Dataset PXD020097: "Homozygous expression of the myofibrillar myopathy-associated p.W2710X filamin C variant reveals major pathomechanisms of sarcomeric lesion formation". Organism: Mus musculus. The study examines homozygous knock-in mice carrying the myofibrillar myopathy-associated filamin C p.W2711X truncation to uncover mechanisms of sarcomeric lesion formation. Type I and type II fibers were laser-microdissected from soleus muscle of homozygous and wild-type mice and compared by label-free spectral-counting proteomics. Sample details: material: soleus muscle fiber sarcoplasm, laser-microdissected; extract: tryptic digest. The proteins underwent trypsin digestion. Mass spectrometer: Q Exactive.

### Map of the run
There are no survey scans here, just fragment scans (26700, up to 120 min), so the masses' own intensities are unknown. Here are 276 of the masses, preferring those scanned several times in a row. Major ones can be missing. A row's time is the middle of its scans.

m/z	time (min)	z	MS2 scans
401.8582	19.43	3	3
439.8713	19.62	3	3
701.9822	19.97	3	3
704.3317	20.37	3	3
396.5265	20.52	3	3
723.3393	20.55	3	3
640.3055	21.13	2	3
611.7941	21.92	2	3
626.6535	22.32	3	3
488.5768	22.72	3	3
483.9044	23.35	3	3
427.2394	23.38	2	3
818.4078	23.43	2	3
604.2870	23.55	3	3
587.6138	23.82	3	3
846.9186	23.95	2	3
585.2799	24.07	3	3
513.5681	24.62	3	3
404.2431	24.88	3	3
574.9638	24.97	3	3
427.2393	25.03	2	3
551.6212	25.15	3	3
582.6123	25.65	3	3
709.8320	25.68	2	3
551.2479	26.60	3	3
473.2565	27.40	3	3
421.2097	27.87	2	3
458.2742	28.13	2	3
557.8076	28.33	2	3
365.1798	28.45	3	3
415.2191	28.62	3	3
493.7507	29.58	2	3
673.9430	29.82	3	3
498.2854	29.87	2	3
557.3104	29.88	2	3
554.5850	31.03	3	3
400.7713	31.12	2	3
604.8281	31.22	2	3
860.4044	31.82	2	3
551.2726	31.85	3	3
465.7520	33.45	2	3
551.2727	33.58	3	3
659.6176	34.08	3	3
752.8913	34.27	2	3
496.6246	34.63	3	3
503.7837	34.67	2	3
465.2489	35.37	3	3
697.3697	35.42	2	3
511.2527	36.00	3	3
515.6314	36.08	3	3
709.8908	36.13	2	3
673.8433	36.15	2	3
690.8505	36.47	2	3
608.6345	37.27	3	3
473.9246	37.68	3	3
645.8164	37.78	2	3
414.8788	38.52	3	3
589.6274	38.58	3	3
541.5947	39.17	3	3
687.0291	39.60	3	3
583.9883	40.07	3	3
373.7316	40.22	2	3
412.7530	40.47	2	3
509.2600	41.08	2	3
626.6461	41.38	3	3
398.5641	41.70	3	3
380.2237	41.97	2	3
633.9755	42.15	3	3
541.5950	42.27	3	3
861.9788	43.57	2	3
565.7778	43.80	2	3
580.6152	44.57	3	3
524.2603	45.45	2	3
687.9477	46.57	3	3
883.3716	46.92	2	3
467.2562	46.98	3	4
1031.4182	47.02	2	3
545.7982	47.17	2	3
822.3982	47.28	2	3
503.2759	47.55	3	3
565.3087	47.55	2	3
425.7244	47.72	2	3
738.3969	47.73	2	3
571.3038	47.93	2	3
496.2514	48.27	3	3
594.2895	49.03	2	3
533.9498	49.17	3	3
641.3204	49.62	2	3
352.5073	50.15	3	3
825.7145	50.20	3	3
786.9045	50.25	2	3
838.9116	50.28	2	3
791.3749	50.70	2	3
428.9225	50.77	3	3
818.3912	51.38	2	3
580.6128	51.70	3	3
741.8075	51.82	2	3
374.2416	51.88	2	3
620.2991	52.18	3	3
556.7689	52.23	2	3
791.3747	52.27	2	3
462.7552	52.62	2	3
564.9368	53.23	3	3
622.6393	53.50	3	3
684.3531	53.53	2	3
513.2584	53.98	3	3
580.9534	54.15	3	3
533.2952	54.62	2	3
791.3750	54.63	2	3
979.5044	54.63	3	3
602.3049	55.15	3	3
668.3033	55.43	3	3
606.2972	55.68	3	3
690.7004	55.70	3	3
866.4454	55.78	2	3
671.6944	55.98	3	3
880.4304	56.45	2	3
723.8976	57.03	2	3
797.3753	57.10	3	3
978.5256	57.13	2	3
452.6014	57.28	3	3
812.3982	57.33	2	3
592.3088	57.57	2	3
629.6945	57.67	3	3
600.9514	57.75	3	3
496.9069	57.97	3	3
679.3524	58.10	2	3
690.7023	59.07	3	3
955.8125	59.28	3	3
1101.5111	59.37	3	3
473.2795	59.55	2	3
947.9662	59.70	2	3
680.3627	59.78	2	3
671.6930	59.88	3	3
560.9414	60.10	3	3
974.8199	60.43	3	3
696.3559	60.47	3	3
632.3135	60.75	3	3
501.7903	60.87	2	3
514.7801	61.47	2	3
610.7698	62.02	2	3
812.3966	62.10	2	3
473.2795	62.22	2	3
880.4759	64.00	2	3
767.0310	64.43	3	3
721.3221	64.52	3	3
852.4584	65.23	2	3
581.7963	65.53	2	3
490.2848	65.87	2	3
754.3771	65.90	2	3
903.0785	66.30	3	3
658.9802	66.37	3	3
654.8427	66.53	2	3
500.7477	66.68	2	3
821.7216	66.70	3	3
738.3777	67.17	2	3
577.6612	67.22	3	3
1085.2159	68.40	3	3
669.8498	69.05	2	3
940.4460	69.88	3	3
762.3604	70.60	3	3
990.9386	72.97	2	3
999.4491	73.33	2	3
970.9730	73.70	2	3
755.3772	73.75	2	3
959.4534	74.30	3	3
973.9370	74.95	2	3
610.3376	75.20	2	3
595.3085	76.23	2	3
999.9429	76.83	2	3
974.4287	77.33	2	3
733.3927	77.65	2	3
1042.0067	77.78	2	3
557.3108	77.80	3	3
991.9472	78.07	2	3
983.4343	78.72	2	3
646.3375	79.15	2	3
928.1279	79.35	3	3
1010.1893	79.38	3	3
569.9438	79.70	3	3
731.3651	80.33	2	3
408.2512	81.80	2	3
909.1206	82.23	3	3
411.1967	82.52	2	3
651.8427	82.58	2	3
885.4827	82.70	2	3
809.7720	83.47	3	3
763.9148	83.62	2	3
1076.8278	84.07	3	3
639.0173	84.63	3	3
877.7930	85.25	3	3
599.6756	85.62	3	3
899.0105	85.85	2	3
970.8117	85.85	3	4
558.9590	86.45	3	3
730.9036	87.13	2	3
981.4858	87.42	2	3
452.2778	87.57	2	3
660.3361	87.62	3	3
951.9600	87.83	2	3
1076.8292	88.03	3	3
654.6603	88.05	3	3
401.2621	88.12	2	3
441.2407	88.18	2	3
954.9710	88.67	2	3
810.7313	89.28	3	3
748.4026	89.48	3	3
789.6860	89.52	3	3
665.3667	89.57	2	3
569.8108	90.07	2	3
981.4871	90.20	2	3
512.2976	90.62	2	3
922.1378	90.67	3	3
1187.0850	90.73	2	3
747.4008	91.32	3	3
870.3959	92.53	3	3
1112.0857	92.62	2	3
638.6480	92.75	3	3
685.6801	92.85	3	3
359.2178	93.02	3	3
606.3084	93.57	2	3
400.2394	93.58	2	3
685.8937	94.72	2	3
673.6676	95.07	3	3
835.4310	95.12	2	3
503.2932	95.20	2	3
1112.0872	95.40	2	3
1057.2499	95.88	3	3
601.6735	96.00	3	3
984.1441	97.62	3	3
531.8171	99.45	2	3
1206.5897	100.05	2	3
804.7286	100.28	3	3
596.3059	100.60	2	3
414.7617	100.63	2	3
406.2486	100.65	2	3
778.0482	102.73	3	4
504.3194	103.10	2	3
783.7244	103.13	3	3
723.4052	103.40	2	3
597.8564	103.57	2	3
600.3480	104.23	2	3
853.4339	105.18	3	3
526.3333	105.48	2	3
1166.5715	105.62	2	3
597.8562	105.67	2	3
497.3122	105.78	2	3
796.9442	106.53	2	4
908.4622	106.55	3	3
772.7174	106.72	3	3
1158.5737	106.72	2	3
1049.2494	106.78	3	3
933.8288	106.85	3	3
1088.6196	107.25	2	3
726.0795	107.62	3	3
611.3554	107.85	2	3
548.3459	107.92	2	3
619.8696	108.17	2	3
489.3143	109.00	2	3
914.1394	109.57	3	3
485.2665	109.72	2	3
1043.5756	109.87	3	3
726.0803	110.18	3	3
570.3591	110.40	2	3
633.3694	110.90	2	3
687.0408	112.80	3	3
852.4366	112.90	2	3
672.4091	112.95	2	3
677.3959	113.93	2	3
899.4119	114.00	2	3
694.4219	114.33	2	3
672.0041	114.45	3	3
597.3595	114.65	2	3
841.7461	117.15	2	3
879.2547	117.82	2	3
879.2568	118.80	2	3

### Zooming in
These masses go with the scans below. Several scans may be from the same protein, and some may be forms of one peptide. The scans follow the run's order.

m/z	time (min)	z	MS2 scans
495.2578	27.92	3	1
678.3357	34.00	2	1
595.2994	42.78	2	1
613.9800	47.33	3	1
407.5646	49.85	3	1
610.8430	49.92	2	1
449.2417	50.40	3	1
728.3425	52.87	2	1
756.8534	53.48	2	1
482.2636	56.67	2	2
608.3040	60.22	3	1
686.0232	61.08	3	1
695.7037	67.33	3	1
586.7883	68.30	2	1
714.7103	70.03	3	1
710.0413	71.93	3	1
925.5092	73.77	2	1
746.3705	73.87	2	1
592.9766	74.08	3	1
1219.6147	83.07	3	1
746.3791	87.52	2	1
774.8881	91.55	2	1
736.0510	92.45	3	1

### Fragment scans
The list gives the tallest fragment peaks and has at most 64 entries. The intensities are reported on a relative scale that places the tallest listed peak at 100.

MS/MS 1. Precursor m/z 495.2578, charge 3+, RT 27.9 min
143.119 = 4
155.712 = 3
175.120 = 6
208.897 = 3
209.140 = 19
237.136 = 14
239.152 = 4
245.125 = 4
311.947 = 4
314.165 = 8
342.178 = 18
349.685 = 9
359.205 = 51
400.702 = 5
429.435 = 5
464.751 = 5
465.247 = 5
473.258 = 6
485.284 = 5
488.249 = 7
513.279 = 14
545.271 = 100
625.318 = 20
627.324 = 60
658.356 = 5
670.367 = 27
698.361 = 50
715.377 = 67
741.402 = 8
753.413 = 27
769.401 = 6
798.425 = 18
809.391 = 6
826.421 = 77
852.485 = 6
Leading candidate: [Carbamidomethyl]-VRAENAAGIGEPSR - leaning / VRAE[Carbamidomethyl]NAAGIGEPSR - doubtful
The doubt is over which residue is modified.
Ions assigned, taking the likeliest candidate: 175.120 [y1], 359.205 [y3], 488.249 [y4], 545.271 [y5], 658.356 [y6], 715.377 [y7], 513.279 [b4], 627.324 [b5], 314.165 [b5(2+)], 698.361 [b6], 349.685 [b6(2+)], 769.401 [b7], 826.421 [b8], 245.125 [y2-17], 342.178 [y3-17], 809.391 [b8-17], 485.284 [a4], 670.367 [a6], 741.402 [a7], 798.425 [a8]

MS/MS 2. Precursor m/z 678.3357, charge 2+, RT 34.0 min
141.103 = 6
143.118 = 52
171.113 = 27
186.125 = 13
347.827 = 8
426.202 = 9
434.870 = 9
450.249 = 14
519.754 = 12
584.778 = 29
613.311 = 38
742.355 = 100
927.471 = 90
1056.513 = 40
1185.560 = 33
Leading candidate: GLEEGKEYQFR - confident
Ions assigned: 450.249 [y3], 613.311 [y4], 742.355 [y5], 927.471 [y7], 1056.513 [y8], 1185.560 [y9], 171.113 [b2], 519.754 [y8-18(2+)], 143.118 [a2], 186.125 [internal GK]

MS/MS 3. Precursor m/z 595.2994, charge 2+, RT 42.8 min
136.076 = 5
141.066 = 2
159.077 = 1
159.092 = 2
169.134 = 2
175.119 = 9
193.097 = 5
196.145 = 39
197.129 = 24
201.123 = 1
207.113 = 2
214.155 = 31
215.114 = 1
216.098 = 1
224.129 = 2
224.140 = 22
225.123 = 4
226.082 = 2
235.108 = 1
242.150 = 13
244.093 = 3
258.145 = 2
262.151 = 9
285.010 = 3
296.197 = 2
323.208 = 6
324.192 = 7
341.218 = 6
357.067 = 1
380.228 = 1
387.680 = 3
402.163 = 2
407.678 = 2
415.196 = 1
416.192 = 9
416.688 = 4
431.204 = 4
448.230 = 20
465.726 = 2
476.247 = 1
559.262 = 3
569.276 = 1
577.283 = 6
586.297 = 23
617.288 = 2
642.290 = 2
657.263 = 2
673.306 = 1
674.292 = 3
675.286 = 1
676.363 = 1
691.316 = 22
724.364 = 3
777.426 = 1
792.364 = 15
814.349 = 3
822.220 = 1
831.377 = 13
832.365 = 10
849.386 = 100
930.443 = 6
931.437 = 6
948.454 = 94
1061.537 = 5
Leading candidate: QLVGTNEWSR - confident
Ions assigned: 175.119 [y1], 262.151 [y2], 448.230 [y3], 691.316 [y5], 792.364 [y6], 849.386 [y7], 948.454 [y8], 1061.537 [y9], 242.150 [b2], 341.218 [b3], 431.204 [y3-17], 559.262 [y4-18], 673.306 [y5-18], 674.292 [y5-17], 387.680 [y6-18(2+)], 831.377 [y7-18], 832.365 [y7-17], 416.192 [y7-18(2+)], 930.443 [y8-18], 465.726 [y8-18(2+)], 224.140 [b2-18], 225.123 [b2-17], 323.208 [b3-18], 324.192 [b3-17], 380.228 [b4-18], 724.364 [b7-18], 214.155 [a2], 586.297 [parent-18(2+)], 141.066 [internal GT-18], 159.077 [internal GT], 216.098 [internal TN], 226.082 [internal NE-18], 244.093 [internal NE], 258.145 [internal VGT], 402.163 [internal GTNE], 159.092 [Imm-W]

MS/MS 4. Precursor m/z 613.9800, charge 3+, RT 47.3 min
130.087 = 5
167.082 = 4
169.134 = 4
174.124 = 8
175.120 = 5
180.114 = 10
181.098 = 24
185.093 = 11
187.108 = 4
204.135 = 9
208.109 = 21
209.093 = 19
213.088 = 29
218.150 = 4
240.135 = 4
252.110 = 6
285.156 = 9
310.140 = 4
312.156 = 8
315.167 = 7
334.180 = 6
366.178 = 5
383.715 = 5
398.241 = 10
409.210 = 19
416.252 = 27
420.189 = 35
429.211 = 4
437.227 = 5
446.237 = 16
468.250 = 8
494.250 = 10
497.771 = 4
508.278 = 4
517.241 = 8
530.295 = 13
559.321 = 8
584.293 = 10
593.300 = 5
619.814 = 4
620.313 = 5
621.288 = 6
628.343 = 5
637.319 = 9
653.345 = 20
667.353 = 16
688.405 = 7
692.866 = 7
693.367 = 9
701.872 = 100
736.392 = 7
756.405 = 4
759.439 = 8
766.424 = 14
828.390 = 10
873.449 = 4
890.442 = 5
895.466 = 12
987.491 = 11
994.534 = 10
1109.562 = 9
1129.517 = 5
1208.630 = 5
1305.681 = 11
Leading candidate: QPPDPPVDVEVHNPTAK - confident
Ions assigned: 218.150 [y2], 416.252 [y4], 530.295 [y5], 667.353 [y6], 334.180 [y6(2+)], 766.424 [y7], 383.715 [y7(2+)], 895.466 [y8], 994.534 [y9], 497.771 [y9(2+)], 1109.562 [y10], 1208.630 [y11], 1305.681 [y12], 653.345 [y12(2+)], 701.872 [y13(2+)], 130.087 [y1-17], 398.241 [y4-18], 692.866 [y13-18(2+)], 208.109 [b2-18], 209.093 [b2-17], 420.189 [b4-18], 517.241 [b5-18], 828.390 [b8-18], 185.093 [internal PD-28], 213.088 [internal PD], 252.110 [internal HN], 310.140 [internal PPD], 312.156 [internal PVD], 366.178 [internal EVH], 409.210 [internal DPPV], 508.278 [internal PPVDV], 621.288 [internal PDPPVD], 637.319 [internal PPVDVE], 693.367 [y13-18(2+) 13C]

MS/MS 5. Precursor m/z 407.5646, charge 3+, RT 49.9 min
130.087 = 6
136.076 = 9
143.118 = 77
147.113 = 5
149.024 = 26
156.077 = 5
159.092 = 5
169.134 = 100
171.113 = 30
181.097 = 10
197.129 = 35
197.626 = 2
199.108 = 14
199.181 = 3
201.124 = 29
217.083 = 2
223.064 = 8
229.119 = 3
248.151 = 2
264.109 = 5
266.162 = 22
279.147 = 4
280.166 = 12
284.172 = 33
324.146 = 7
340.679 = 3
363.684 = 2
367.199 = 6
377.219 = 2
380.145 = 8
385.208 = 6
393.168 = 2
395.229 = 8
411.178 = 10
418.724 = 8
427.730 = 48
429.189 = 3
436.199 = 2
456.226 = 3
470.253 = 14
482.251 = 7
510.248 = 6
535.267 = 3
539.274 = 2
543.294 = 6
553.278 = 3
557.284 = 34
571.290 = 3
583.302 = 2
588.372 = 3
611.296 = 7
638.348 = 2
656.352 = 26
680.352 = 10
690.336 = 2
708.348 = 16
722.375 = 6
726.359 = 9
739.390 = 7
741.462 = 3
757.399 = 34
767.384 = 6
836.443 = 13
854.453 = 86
Leading candidate: AVPVPTVSWHK - confident
Ions assigned: 147.113 [y1], 284.172 [y2], 470.253 [y3], 557.284 [y4], 279.147 [y4(2+)], 656.352 [y5], 757.399 [y6], 854.453 [y7], 427.730 [y7(2+)], 171.113 [b2], 130.087 [y1-17], 266.162 [y2-18], 539.274 [y4-18], 638.348 [y5-18], 739.390 [y6-18], 836.443 [y7-18], 418.724 [y7-18(2+)], 143.118 [a2], 169.134 [internal VP-28], 181.097 [internal PT-18], 197.129 [internal VP], 199.108 [internal PT], 201.124 [internal TV], 324.146 [internal WH], 385.208 [internal PTVS], 393.168 [internal SWH-18], 395.229 [internal PVPT], 411.178 [internal SWH], 510.248 [internal VSWH], 571.290 [internal PTVSW], 708.348 [internal PTVSWH], 159.092 [Imm-W]

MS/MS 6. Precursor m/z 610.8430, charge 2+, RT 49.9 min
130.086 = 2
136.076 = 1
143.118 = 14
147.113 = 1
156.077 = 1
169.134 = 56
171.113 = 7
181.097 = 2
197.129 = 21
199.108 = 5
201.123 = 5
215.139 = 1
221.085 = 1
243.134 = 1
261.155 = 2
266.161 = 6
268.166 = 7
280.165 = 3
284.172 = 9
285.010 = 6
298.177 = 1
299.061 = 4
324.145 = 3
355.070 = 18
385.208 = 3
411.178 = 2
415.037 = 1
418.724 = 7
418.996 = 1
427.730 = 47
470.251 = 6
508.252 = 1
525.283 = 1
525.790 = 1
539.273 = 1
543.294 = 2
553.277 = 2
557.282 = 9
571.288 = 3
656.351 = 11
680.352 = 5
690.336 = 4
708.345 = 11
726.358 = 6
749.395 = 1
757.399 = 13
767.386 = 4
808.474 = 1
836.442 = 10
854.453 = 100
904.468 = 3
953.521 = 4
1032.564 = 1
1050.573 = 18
The same neutral mass as scan 5, at another charge and at about the same time. Recurring here: scan 5's y1, y2, y3, y4, y5, y6, y7 and y7(2+).
Leading candidate: AVPVPTVSWHK - confident
Ions assigned: 147.113 [y1], 284.172 [y2], 470.251 [y3], 557.282 [y4], 656.351 [y5], 757.399 [y6], 854.453 [y7], 427.730 [y7(2+)], 953.521 [y8], 1050.573 [y9], 525.790 [y9(2+)], 171.113 [b2], 268.166 [b3], 130.086 [y1-17], 266.161 [y2-18], 539.273 [y4-18], 836.442 [y7-18], 418.724 [y7-18(2+)], 1032.564 [y9-18], 143.118 [a2], 169.134 [internal VP-28], 181.097 [internal PT-18], 197.129 [internal VP], 199.108 [internal PT], 201.123 [internal TV], 280.165 [internal VPT-18], 298.177 [internal VPT], 324.145 [internal WH], 385.208 [internal PTVS], 411.178 [internal SWH], 571.288 [internal PTVSW], 708.345 [internal PTVSWH]

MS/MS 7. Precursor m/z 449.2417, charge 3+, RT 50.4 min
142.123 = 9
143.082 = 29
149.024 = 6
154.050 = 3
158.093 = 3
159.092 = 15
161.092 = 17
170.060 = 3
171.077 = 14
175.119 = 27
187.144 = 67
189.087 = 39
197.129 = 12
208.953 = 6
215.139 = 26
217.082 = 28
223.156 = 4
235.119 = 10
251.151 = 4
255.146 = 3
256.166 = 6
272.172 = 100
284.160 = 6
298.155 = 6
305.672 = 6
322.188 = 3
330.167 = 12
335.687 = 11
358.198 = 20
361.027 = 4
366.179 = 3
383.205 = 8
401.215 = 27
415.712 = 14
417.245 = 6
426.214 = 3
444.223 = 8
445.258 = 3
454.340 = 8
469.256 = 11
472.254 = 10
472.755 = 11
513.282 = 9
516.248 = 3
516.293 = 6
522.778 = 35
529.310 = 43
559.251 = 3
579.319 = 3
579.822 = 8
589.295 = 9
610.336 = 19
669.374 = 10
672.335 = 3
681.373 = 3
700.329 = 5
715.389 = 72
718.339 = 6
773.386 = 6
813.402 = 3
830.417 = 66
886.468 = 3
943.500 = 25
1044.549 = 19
Leading candidate: STITLDWKEPR - confident
Ions assigned: 175.119 [y1], 272.172 [y2], 401.215 [y3], 529.310 [y4], 715.389 [y5], 358.198 [y5(2+)], 830.417 [y6], 415.712 [y6(2+)], 943.500 [y7], 472.254 [y7(2+)], 1044.549 [y8], 522.778 [y8(2+)], 579.319 [y9(2+)], 189.087 [b2], 158.093 [y1-17], 255.146 [y2-17], 383.205 [y3-18], 171.077 [b2-18], 284.160 [b3-18], 161.092 [a2], 187.144 [internal TI-28], 197.129 [internal TI-18], 215.139 [internal TI], 330.167 [internal TLD], 426.214 [internal WKE-18], 444.223 [internal WKE], 516.248 [internal TLDW], 559.251 [internal DWKE], 159.092 [Imm-W], 472.755 [y7(2+) 13C]

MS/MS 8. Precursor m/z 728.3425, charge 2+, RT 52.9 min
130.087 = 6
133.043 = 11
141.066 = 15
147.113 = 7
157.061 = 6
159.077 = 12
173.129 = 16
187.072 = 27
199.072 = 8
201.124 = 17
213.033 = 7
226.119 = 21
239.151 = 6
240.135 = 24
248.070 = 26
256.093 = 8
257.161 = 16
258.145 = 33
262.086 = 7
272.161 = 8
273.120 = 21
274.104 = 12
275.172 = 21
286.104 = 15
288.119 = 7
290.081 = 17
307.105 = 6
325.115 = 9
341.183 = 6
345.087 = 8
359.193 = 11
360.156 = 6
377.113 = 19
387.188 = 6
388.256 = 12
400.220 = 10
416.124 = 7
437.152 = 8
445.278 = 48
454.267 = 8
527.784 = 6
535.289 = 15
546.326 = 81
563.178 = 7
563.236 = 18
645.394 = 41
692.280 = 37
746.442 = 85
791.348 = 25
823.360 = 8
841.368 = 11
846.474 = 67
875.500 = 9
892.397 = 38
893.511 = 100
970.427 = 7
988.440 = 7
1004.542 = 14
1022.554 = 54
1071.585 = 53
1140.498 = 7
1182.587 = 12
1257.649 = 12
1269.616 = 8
Leading candidate: ADSC[Carbamidomethyl]EFTVTGLQK - confident
Ions assigned: 147.113 [y1], 275.172 [y2], 388.256 [y3], 445.278 [y4], 546.326 [y5], 645.394 [y6], 746.442 [y7], 893.511 [y8], 1022.554 [y9], 1182.587 [y10], 1269.616 [y11], 187.072 [b2], 274.104 [b3], 563.178 [b5], 130.087 [y1-17], 257.161 [y2-18], 258.145 [y2-17], 875.500 [y8-18], 1004.542 [y9-18], 256.093 [b3-18], 416.124 [b4-18], 159.077 [a2], 173.129 [internal TV-28], 201.124 [internal TV], 248.070 [internal SC[Carbamidomethyl]], 262.086 [internal C[Carbamidomethyl]E-28], 272.161 [internal TGL], 290.081 [internal C[Carbamidomethyl]E], 359.193 [internal TVTG], 377.113 [internal SC[Carbamidomethyl]E], 400.220 [internal TGLQ], 437.152 [internal C[Carbamidomethyl]EF], 133.043 [Imm-C(cam)]
Probably co-isolated: ADIHTTDSFSTLTVENC[Carbamidomethyl]NR [z=3] - 563.236 [y4], 692.280 [y5], 791.348 [y6], 841.368 [b8], 892.397 [y7], 988.440 [b9]

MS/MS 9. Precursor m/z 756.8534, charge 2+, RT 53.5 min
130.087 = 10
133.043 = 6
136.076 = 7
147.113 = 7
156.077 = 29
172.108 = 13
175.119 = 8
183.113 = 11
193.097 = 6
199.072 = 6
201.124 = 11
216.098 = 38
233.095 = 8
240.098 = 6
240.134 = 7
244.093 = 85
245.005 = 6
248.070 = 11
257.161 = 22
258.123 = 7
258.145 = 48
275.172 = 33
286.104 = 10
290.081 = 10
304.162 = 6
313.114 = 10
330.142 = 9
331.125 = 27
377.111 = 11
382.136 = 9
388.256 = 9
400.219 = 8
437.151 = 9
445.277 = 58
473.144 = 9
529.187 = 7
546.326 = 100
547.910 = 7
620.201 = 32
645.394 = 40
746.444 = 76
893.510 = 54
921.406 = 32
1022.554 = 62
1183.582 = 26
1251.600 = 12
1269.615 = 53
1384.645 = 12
Compared with scan 8, the neutral mass is about 57.02 Da heavier. Shared peaks include that scan's y3, y4, y5, y6, y7, y8, y9 and y11. Shifted by that mass: that scan's b2 to 244.093, b3 to 331.125, b5 to 620.201.
Leading candidate: [Carbamidomethyl]-ADSC[Carbamidomethyl]EFTVTGLQK - fairly confident
Ions assigned: 147.113 [y1], 275.172 [y2], 388.256 [y3], 445.277 [y4], 546.326 [y5], 645.394 [y6], 746.444 [y7], 893.510 [y8], 1022.554 [y9], 1269.615 [y11], 1384.645 [y12], 244.093 [b2], 331.125 [b3], 620.201 [b5], 130.087 [y1-17], 257.161 [y2-18], 258.145 [y2-17], 1251.600 [y11-18], 313.114 [b3-18], 473.144 [b4-18], 216.098 [a2], 183.113 [internal TV-18], 201.124 [internal TV], 248.070 [internal SC[Carbamidomethyl]], 290.081 [internal C[Carbamidomethyl]E], 377.111 [internal SC[Carbamidomethyl]E], 400.219 [internal TGLQ], 437.151 [internal C[Carbamidomethyl]EF], 133.043 [Imm-C(cam)]

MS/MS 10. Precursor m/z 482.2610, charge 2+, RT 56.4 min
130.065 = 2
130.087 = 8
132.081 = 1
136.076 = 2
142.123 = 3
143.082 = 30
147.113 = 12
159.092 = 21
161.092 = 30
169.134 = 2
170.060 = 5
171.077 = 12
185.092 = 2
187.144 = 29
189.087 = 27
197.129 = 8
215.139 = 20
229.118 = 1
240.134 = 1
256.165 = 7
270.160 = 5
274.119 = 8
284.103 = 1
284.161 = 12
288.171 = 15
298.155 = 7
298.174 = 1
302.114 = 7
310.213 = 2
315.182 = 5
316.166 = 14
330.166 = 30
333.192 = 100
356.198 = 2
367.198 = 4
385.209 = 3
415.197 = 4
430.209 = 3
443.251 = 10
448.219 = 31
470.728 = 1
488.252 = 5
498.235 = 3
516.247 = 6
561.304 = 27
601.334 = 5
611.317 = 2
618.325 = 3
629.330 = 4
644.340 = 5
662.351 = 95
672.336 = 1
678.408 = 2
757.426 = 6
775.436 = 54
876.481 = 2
Relative to scan 7, the neutral mass is about 382.20 Da lighter. Shared peaks include that scan's b2. Moved by the same mass: that scan's y4 to 147.113 (y1 here), y5 to 333.192 (y2 here), y6 to 448.219 (y3 here), y7 to 561.304 (y4 here), y8 to 662.351 (y5 here).
Leading candidate: STITLDWK - confident
Ions assigned: 147.113 [y1], 333.192 [y2], 448.219 [y3], 561.304 [y4], 662.351 [y5], 775.436 [y6], 876.481 [y7], 189.087 [b2], 130.087 [y1-17], 315.182 [y2-18], 316.166 [y2-17], 430.209 [y3-18], 644.340 [y5-18], 757.426 [y6-18], 171.077 [b2-18], 284.161 [b3-18], 385.209 [b4-18], 161.092 [a2], 187.144 [internal TI-28], 197.129 [internal TI-18], 215.139 [internal TI], 229.118 [internal LD], 274.119 [internal DW-28], 302.114 [internal DW], 330.166 [internal TLD], 415.197 [internal LDW], 443.251 [internal ITLD], 516.247 [internal TLDW], 159.092 [Imm-W]

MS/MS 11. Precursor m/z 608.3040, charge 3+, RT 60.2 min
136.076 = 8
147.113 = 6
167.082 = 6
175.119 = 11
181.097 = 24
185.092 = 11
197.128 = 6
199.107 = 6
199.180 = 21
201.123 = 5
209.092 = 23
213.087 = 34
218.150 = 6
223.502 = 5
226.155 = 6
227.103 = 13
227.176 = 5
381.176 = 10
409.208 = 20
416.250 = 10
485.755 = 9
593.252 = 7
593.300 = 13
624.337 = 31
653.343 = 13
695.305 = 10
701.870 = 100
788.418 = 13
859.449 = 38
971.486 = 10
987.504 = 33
Relative to scan 4, the neutral mass is about 17.03 Da lighter. Shared peaks include scan 4's y2, y4, y12(2+) and y13(2+).
Leading candidate: [Gln->pyro-Glu]-QPPDPPVDVEVHNPTAK - fairly confident
Ions assigned: 147.113 [y1], 218.150 [y2], 416.250 [y4], 653.343 [y12(2+)], 701.870 [y13(2+)], 209.092 [b2], 201.123 [y2-17], 181.097 [a2], 409.208 [internal DPPV]

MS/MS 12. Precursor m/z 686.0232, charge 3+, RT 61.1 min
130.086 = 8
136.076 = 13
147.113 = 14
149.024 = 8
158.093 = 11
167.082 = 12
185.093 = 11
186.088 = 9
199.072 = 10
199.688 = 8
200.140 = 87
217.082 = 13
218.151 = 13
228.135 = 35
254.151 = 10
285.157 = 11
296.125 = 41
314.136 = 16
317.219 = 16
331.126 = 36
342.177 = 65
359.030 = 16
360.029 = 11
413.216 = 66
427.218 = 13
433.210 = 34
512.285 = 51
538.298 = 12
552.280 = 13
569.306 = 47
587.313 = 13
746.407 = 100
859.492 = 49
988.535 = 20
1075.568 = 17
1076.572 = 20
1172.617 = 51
Leading candidate: [Carbamidomethyl]-AVNAVGVSEPSEISENVVAK - leaning
Ions assigned: 147.113 [y1], 218.151 [y2], 317.219 [y3], 746.407 [y7], 859.492 [y8], 988.535 [y9], 1075.568 [y10], 1172.617 [y11], 228.135 [b2], 342.177 [b3], 413.216 [b4], 512.285 [b5], 569.306 [b6], 130.086 [y1-17], 552.280 [b6-17], 200.140 [a2], 158.093 [internal NA-28], 167.082 [internal PS-18], 185.093 [internal PS], 186.088 [internal NA], 199.072 [internal SE-18], 217.082 [internal SE], 285.157 [internal VNA], 296.125 [internal SEP-18], 314.136 [internal SEP], 331.126 [internal SEN], 427.218 [internal PSEI], 1076.572 [y10 13C]

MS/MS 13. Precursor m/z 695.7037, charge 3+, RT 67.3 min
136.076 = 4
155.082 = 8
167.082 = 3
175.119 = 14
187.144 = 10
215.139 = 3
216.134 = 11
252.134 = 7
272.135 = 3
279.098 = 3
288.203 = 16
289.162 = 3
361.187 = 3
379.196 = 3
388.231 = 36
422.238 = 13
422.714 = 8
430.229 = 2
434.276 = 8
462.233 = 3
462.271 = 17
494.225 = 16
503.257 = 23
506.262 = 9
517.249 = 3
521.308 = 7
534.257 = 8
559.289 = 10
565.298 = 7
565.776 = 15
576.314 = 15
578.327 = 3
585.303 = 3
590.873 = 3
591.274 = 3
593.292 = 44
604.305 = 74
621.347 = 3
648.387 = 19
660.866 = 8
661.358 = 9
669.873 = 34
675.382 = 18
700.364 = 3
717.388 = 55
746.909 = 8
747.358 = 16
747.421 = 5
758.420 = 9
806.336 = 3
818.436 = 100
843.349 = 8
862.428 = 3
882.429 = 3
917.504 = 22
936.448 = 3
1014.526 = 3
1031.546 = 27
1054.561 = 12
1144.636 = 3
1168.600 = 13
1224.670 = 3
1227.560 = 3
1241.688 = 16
Leading candidate: SKYDVPGPPLNVTITDVNR - confident
Ions assigned: 175.119 [y1], 289.162 [y2], 388.231 [y3], 503.257 [y4], 252.134 [y4(2+)], 604.305 [y5], 717.388 [y6], 818.436 [y7], 917.504 [y8], 1031.546 [y9], 1144.636 [y10], 1241.688 [y11], 621.347 [y11(2+)], 669.873 [y12(2+)], 746.909 [y14(2+)], 216.134 [b2], 379.196 [b3], 494.225 [b4], 593.292 [b5], 422.714 [b8(2+)], 1054.561 [b10], 1168.600 [b11], 272.135 [y2-17], 700.364 [y6-17], 1014.526 [y9-17], 660.866 [y12-18(2+)], 661.358 [y12-17(2+)], 361.187 [b3-18], 462.233 [b9-18(2+)], 565.298 [a5], 155.082 [internal PG], 187.144 [internal TI-28], 215.139 [internal TI], 279.098 [internal YD], 422.238 [internal PPLN], 462.271 [internal PGPPL], 506.262 [internal KYDV], 521.308 [internal PPLNV], 576.314 [internal PGPPLN], 136.076 [Imm-Y]

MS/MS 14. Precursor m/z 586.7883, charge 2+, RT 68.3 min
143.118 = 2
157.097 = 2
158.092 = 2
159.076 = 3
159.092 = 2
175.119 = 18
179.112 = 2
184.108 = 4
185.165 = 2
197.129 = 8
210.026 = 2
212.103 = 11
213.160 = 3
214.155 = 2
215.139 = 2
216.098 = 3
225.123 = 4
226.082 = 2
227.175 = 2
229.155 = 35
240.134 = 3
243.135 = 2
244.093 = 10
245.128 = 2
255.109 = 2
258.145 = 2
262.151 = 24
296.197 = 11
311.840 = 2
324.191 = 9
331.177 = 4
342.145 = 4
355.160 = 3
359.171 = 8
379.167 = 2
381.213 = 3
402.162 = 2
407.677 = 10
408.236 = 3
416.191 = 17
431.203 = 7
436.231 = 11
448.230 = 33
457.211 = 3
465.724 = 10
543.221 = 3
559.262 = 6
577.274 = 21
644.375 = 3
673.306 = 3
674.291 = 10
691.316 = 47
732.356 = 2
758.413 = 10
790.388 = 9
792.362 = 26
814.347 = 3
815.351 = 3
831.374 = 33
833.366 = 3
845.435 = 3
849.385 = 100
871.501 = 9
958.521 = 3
Against scan 3, the neutral mass is about 17.02 Da lighter. Recurring here: scan 3's y1, y2, y3, y5, y6 and y7. Moved by the same mass: scan 3's b2 to 225.123, b3 to 324.191.
Leading candidate: [Gln->pyro-Glu]-QLVGTNEWSR - confident
Ions assigned: 175.119 [y1], 262.151 [y2], 448.230 [y3], 577.274 [y4], 691.316 [y5], 792.362 [y6], 849.385 [y7], 225.123 [b2], 324.191 [b3], 381.213 [b4], 158.092 [y1-17], 431.203 [y3-17], 559.262 [y4-18], 673.306 [y5-18], 674.291 [y5-17], 831.374 [y7-18], 416.191 [y7-18(2+)], 465.724 [y8-18(2+)], 197.129 [a2], 296.197 [a3], 157.097 [internal VG], 159.076 [internal GT], 185.165 [internal LV-28], 213.160 [internal LV], 216.098 [internal TN], 226.082 [internal NE-18], 240.134 [internal VGT-18], 244.093 [internal NE], 258.145 [internal VGT], 402.162 [internal GTNE], 159.092 [Imm-W]

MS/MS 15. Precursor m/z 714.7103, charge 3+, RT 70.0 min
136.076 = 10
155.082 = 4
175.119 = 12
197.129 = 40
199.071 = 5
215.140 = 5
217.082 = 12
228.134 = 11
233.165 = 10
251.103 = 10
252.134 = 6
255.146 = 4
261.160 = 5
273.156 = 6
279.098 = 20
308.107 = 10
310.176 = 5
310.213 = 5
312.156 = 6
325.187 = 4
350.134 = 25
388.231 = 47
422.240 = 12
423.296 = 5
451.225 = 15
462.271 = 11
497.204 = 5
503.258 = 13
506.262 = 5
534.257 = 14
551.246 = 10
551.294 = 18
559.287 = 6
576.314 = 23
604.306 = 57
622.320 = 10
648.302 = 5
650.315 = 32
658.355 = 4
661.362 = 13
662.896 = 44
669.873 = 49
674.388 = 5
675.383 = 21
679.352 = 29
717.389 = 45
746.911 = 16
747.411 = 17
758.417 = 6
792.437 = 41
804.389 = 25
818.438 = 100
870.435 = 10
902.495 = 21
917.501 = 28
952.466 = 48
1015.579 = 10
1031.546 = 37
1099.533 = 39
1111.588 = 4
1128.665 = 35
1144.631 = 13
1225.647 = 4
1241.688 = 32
Relative to scan 13, the neutral mass is about 57.02 Da heavier. The peaks in common include scan 13's y6, y7, y8, y9, y10, y11, y12(2+) and y14(2+). Shifted by that mass, divided by the ion's charge: scan 13's b2 to 273.156, b4 to 551.246, b5 to 650.315, b8(2+) to 451.225, b10 to 1111.588.
Leading candidate: [Carbamidomethyl]-SKYDVPGPPLNVTITDVNR - tentative / SK[Carbamidomethyl]YDVPGPPLNVTITDVNR - doubtful
The doubt is over which residue is modified.
Ions assigned, taking the likeliest candidate: 175.119 [y1], 388.231 [y3], 503.258 [y4], 252.134 [y4(2+)], 604.306 [y5], 717.389 [y6], 818.438 [y7], 917.501 [y8], 1031.546 [y9], 1144.631 [y10], 1241.688 [y11], 669.873 [y12(2+)], 746.911 [y14(2+)], 273.156 [b2], 551.246 [b4], 650.315 [b5], 804.389 [b7], 451.225 [b8(2+)], 1111.588 [b10], 661.362 [y12-17(2+)], 255.146 [b2-18], 622.320 [a5], 155.082 [internal PG], 197.129 [internal VP], 199.071 [internal TD-18], 215.140 [internal TI], 217.082 [internal TD], 228.134 [internal LN], 251.103 [internal YD-28], 279.098 [internal YD], 312.156 [internal DVP], 325.187 [internal PLN], 422.240 [internal PPLN], 462.271 [internal PGPPL], 506.262 [internal KYDV], 576.314 [internal PGPPLN], 136.076 [Imm-Y], 747.411 [y14(2+) 13C]

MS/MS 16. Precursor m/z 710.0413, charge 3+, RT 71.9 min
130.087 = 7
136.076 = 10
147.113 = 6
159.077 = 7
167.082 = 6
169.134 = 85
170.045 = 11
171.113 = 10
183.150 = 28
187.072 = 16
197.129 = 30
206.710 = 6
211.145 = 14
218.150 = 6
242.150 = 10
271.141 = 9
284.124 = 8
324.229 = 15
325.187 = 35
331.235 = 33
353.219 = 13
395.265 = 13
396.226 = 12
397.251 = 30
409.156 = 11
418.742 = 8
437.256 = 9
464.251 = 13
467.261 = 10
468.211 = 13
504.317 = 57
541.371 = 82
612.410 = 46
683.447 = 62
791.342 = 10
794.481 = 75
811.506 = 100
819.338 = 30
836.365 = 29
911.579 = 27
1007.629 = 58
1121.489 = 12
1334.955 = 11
Leading candidate: VAAENMYGVGEPVQAAPIIAK - confident
Ions assigned: 147.113 [y1], 218.150 [y2], 331.235 [y3], 541.371 [y5], 612.410 [y6], 683.447 [y7], 811.506 [y8], 1007.629 [y10], 504.317 [y10(2+)], 171.113 [b2], 242.150 [b3], 836.365 [b8], 1121.489 [b11], 130.087 [y1-17], 794.481 [y8-17], 468.211 [b5-17], 819.338 [b8-17], 159.077 [internal GE-28], 169.134 [internal PV-28], 183.150 [internal PI-28], 187.072 [internal GE], 197.129 [internal PV], 211.145 [internal PI], 271.141 [internal QAA], 284.124 [internal GEP], 324.229 [internal PII], 325.187 [internal PVQ], 353.219 [internal AAPI], 395.265 [internal APII], 396.226 [internal PVQA], 409.156 [internal NMY], 467.261 [internal PVQAA], 136.076 [Imm-Y]

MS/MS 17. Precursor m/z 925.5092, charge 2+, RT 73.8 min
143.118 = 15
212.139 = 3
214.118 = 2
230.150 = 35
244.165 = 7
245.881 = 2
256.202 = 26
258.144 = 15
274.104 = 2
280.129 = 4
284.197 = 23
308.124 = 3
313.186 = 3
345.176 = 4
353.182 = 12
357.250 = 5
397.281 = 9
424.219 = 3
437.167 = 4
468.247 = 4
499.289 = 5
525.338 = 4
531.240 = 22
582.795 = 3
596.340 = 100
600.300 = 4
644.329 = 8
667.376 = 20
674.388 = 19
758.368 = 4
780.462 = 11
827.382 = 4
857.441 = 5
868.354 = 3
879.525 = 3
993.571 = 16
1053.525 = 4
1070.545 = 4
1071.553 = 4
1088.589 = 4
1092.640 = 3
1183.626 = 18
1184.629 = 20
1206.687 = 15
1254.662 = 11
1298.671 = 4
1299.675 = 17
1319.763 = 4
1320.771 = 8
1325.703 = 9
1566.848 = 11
Leading candidate: [Carbamidomethyl]-SISGEINVNVIAPPSAPK - leaning
Ions assigned: 244.165 [y2], 499.289 [y5], 596.340 [y6], 667.376 [y7], 780.462 [y8], 879.525 [y9], 993.571 [y10], 1092.640 [y11], 1206.687 [y12], 1319.763 [y13], 258.144 [b2], 345.176 [b3], 531.240 [b5], 644.329 [b6], 758.368 [b7], 857.441 [b8], 1070.545 [b10], 1183.626 [b11], 1254.662 [b12], 1053.525 [b10-17], 230.150 [a2], 214.118 [internal NV], 274.104 [internal SGE], 284.197 [internal VIA], 313.186 [internal VNV], 353.182 [internal APPS], 1071.553 [b10 13C], 1184.629 [b11 13C]

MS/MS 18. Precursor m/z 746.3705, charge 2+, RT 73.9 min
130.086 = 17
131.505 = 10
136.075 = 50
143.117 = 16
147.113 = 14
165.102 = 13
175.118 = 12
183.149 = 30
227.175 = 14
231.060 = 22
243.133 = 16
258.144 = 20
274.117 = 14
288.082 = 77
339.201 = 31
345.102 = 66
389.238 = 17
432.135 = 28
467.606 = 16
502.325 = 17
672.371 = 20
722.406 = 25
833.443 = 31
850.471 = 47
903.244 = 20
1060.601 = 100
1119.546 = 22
Leading candidate: [Formyl]-SDGGSPIQGYIIEK - fairly confident
Ions assigned: 147.113 [y1], 389.238 [y3], 502.325 [y4], 722.406 [y6], 850.471 [y7], 1060.601 [y9], 231.060 [b2], 288.082 [b3], 345.102 [b4], 432.135 [b5], 130.086 [y1-17], 258.144 [y2-18], 833.443 [y7-17], 227.175 [internal II], 243.133 [internal IE], 339.201 [internal PIQ], 672.371 [internal PIQGYI], 136.075 [Imm-Y]

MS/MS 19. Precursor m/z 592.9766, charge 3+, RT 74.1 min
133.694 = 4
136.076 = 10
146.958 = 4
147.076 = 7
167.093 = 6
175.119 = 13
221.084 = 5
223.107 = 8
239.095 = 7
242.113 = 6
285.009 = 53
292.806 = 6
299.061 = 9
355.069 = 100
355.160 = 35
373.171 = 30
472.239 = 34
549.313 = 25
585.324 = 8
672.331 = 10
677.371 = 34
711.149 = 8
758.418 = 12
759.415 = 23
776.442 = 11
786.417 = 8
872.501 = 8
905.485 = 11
Leading candidate: [Carbamidomethyl]-VTDVIEGTEVQFQVR - leaning
Ions assigned: 175.119 [y1], 549.313 [y4], 677.371 [y5], 776.442 [y6], 905.485 [y7], 373.171 [b3], 472.239 [b4], 585.324 [b5], 759.415 [y6-17], 355.160 [b3-18]

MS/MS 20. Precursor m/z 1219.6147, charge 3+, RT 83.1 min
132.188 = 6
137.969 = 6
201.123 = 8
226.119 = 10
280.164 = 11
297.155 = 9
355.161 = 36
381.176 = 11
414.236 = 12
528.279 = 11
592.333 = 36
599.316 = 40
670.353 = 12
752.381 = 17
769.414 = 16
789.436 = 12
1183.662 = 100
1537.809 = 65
Leading candidate: [Carbamidomethyl]-VSAVNAAGEGPPGETEPVTVAEPQEPPTVELDVSVK - tentative
Ions assigned: 789.436 [y7], 1183.662 [y11], 592.333 [y11(2+)], 1537.809 [y14], 769.414 [y14(2+)], 414.236 [b4], 528.279 [b5], 599.316 [b6], 670.353 [b7], 226.119 [b2-18], 297.155 [b3-18], 201.123 [internal VT], 355.161 [internal EPQ], 381.176 [internal EGPP]

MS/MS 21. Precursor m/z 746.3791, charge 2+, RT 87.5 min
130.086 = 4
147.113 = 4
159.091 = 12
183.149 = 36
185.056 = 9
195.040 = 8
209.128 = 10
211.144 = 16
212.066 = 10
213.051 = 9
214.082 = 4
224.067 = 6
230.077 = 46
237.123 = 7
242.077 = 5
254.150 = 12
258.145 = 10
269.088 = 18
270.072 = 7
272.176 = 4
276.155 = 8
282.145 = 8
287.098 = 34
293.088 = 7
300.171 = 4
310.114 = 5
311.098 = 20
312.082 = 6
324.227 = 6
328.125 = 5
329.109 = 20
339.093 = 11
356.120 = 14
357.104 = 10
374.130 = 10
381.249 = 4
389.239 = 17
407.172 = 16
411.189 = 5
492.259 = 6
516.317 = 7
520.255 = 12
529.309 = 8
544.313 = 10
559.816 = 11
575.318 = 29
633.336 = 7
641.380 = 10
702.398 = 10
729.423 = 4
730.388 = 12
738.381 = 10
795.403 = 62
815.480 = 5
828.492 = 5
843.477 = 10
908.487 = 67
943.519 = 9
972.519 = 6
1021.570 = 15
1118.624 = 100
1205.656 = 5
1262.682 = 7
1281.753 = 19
Leading candidate: DNGSPILGYWLEK - confident
Ions assigned: 147.113 [y1], 276.155 [y2], 389.239 [y3], 575.318 [y4], 738.381 [y5], 795.403 [y6], 908.487 [y7], 1021.570 [y8], 1118.624 [y9], 559.816 [y9(2+)], 1205.656 [y10], 1262.682 [y11], 230.077 [b2], 287.098 [b3], 374.130 [b4], 130.086 [y1-17], 258.145 [y2-18], 212.066 [b2-18], 213.051 [b2-17], 269.088 [b3-18], 270.072 [b3-17], 356.120 [b4-18], 357.104 [b4-17], 183.149 [internal PI-28], 211.144 [internal PI], 272.176 [internal WL-28], 300.171 [internal WL], 324.227 [internal PIL], 381.249 [internal PILG], 407.172 [internal GYW], 520.255 [internal LGYW], 544.313 [internal PILGY], 730.388 [internal PILGYW], 159.091 [Imm-W]

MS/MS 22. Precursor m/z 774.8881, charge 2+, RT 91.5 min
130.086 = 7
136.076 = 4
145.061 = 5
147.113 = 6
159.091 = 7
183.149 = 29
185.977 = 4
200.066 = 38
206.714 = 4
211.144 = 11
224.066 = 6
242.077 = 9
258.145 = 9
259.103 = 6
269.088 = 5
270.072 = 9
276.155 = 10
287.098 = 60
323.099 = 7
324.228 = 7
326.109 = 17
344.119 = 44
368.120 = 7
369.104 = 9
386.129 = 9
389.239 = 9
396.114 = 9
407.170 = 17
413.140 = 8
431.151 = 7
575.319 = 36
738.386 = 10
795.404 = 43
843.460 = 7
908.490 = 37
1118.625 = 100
Relative to scan 21, this peptide measures about 57.02 Da heavier. The peaks in common include that scan's y1, y2, y3, y4, y5, y6, y7 and y9. Shifted by that mass: that scan's b2 to 287.098, b3 to 344.119, b4 to 431.151.
Leading candidate: [Carbamidomethyl]-DNGSPILGYWLEK - tentative / D[Carbamidomethyl]NGSPILGYWLEK - doubtful
The doubt is over which residue is modified.
Ions assigned, taking the likeliest candidate: 147.113 [y1], 276.155 [y2], 389.239 [y3], 575.319 [y4], 738.386 [y5], 795.404 [y6], 908.490 [y7], 1118.625 [y9], 287.098 [b2], 344.119 [b3], 431.151 [b4], 130.086 [y1-17], 258.145 [y2-18], 269.088 [b2-18], 270.072 [b2-17], 326.109 [b3-18], 413.140 [b4-18], 145.061 [a1], 259.103 [a2], 183.149 [internal PI-28], 211.144 [internal PI], 324.228 [internal PIL], 407.170 [internal GYW], 136.076 [Imm-Y], 159.091 [Imm-W]

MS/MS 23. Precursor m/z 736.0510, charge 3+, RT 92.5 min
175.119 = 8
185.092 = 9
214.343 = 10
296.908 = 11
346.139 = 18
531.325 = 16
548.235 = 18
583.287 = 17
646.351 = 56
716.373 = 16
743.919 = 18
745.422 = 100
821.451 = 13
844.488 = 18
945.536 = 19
Leading candidate: DTFTTPGPPYALTVVDVTK[Formyl]R - tentative
Ions assigned: 175.119 [y1], 531.325 [y4], 646.351 [y5], 745.422 [y6], 844.488 [y7], 945.536 [y8], 743.919 [y13(2+)], 346.139 [b3-18], 548.235 [b5-18], 583.287 [internal PGPPYA]

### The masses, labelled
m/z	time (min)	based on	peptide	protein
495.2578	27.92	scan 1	[Carbamidomethyl]-VRAENAAGIGEPSR (uncertain)	Ttn, if the peptide is right
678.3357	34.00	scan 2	GLEEGKEYQFR	Ttn
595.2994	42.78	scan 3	QLVGTNEWSR	Ttn
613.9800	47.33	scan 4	QPPDPPVDVEVHNPTAK	Ttn
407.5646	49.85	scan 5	AVPVPTVSWHK	Ttn
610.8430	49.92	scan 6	AVPVPTVSWHK	Ttn
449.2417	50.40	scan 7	STITLDWKEPR	Ttn
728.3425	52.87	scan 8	ADSC[Carbamidomethyl]EFTVTGLQK	Ttn
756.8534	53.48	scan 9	[Carbamidomethyl]-ADSC[Carbamidomethyl]EFTVTGLQK	Ttn
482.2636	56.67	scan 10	STITLDWK	Ttn
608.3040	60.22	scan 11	[Gln->pyro-Glu]-QPPDPPVDVEVHNPTAK	Ttn
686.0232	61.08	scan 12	[Carbamidomethyl]-AVNAVGVSEPSEISENVVAK (uncertain)	Ttn, if the peptide is right
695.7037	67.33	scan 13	SKYDVPGPPLNVTITDVNR	Ttn
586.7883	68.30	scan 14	[Gln->pyro-Glu]-QLVGTNEWSR	Ttn
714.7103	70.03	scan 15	[Carbamidomethyl]-SKYDVPGPPLNVTITDVNR (uncertain)	Ttn, if the peptide is right
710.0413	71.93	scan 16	VAAENMYGVGEPVQAAPIIAK	Ttn
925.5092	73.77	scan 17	[Carbamidomethyl]-SISGEINVNVIAPPSAPK (uncertain)	Ttn, if the peptide is right
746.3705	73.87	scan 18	[Formyl]-SDGGSPIQGYIIEK	Ttn
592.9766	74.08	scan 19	[Carbamidomethyl]-VTDVIEGTEVQFQVR (uncertain)	Ttn, if the peptide is right
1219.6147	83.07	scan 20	[Carbamidomethyl]-VSAVNAAGEGPPGETEPVTVAEPQEPPTVELDVSVK (only a guess)	Ttn, if the peptide is right
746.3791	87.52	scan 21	DNGSPILGYWLEK	Ttn
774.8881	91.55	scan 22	[Carbamidomethyl]-DNGSPILGYWLEK (uncertain)	Ttn, if the peptide is right
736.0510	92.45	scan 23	DTFTTPGPPYALTVVDVTK[Formyl]R (only a guess)	Ttn, if the peptide is right

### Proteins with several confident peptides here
- Scans 2, 3, 4, 5, 6, 7, 8, 9, 10, 11, 13, 14, 16, 18 and 21: 11 peptides of Titin (Ttn, A2ASS6). These scans cover residues 14932-14944, 14975-14993, 15646-15666, 16201-16211, 16367-16383, 16432-16442, 16717-16729, 16830-16839 and 17098-17122 of its 35213 residues. Scans 1, 12, 15, 17, 19, 20, 22 and 23 may belong here too.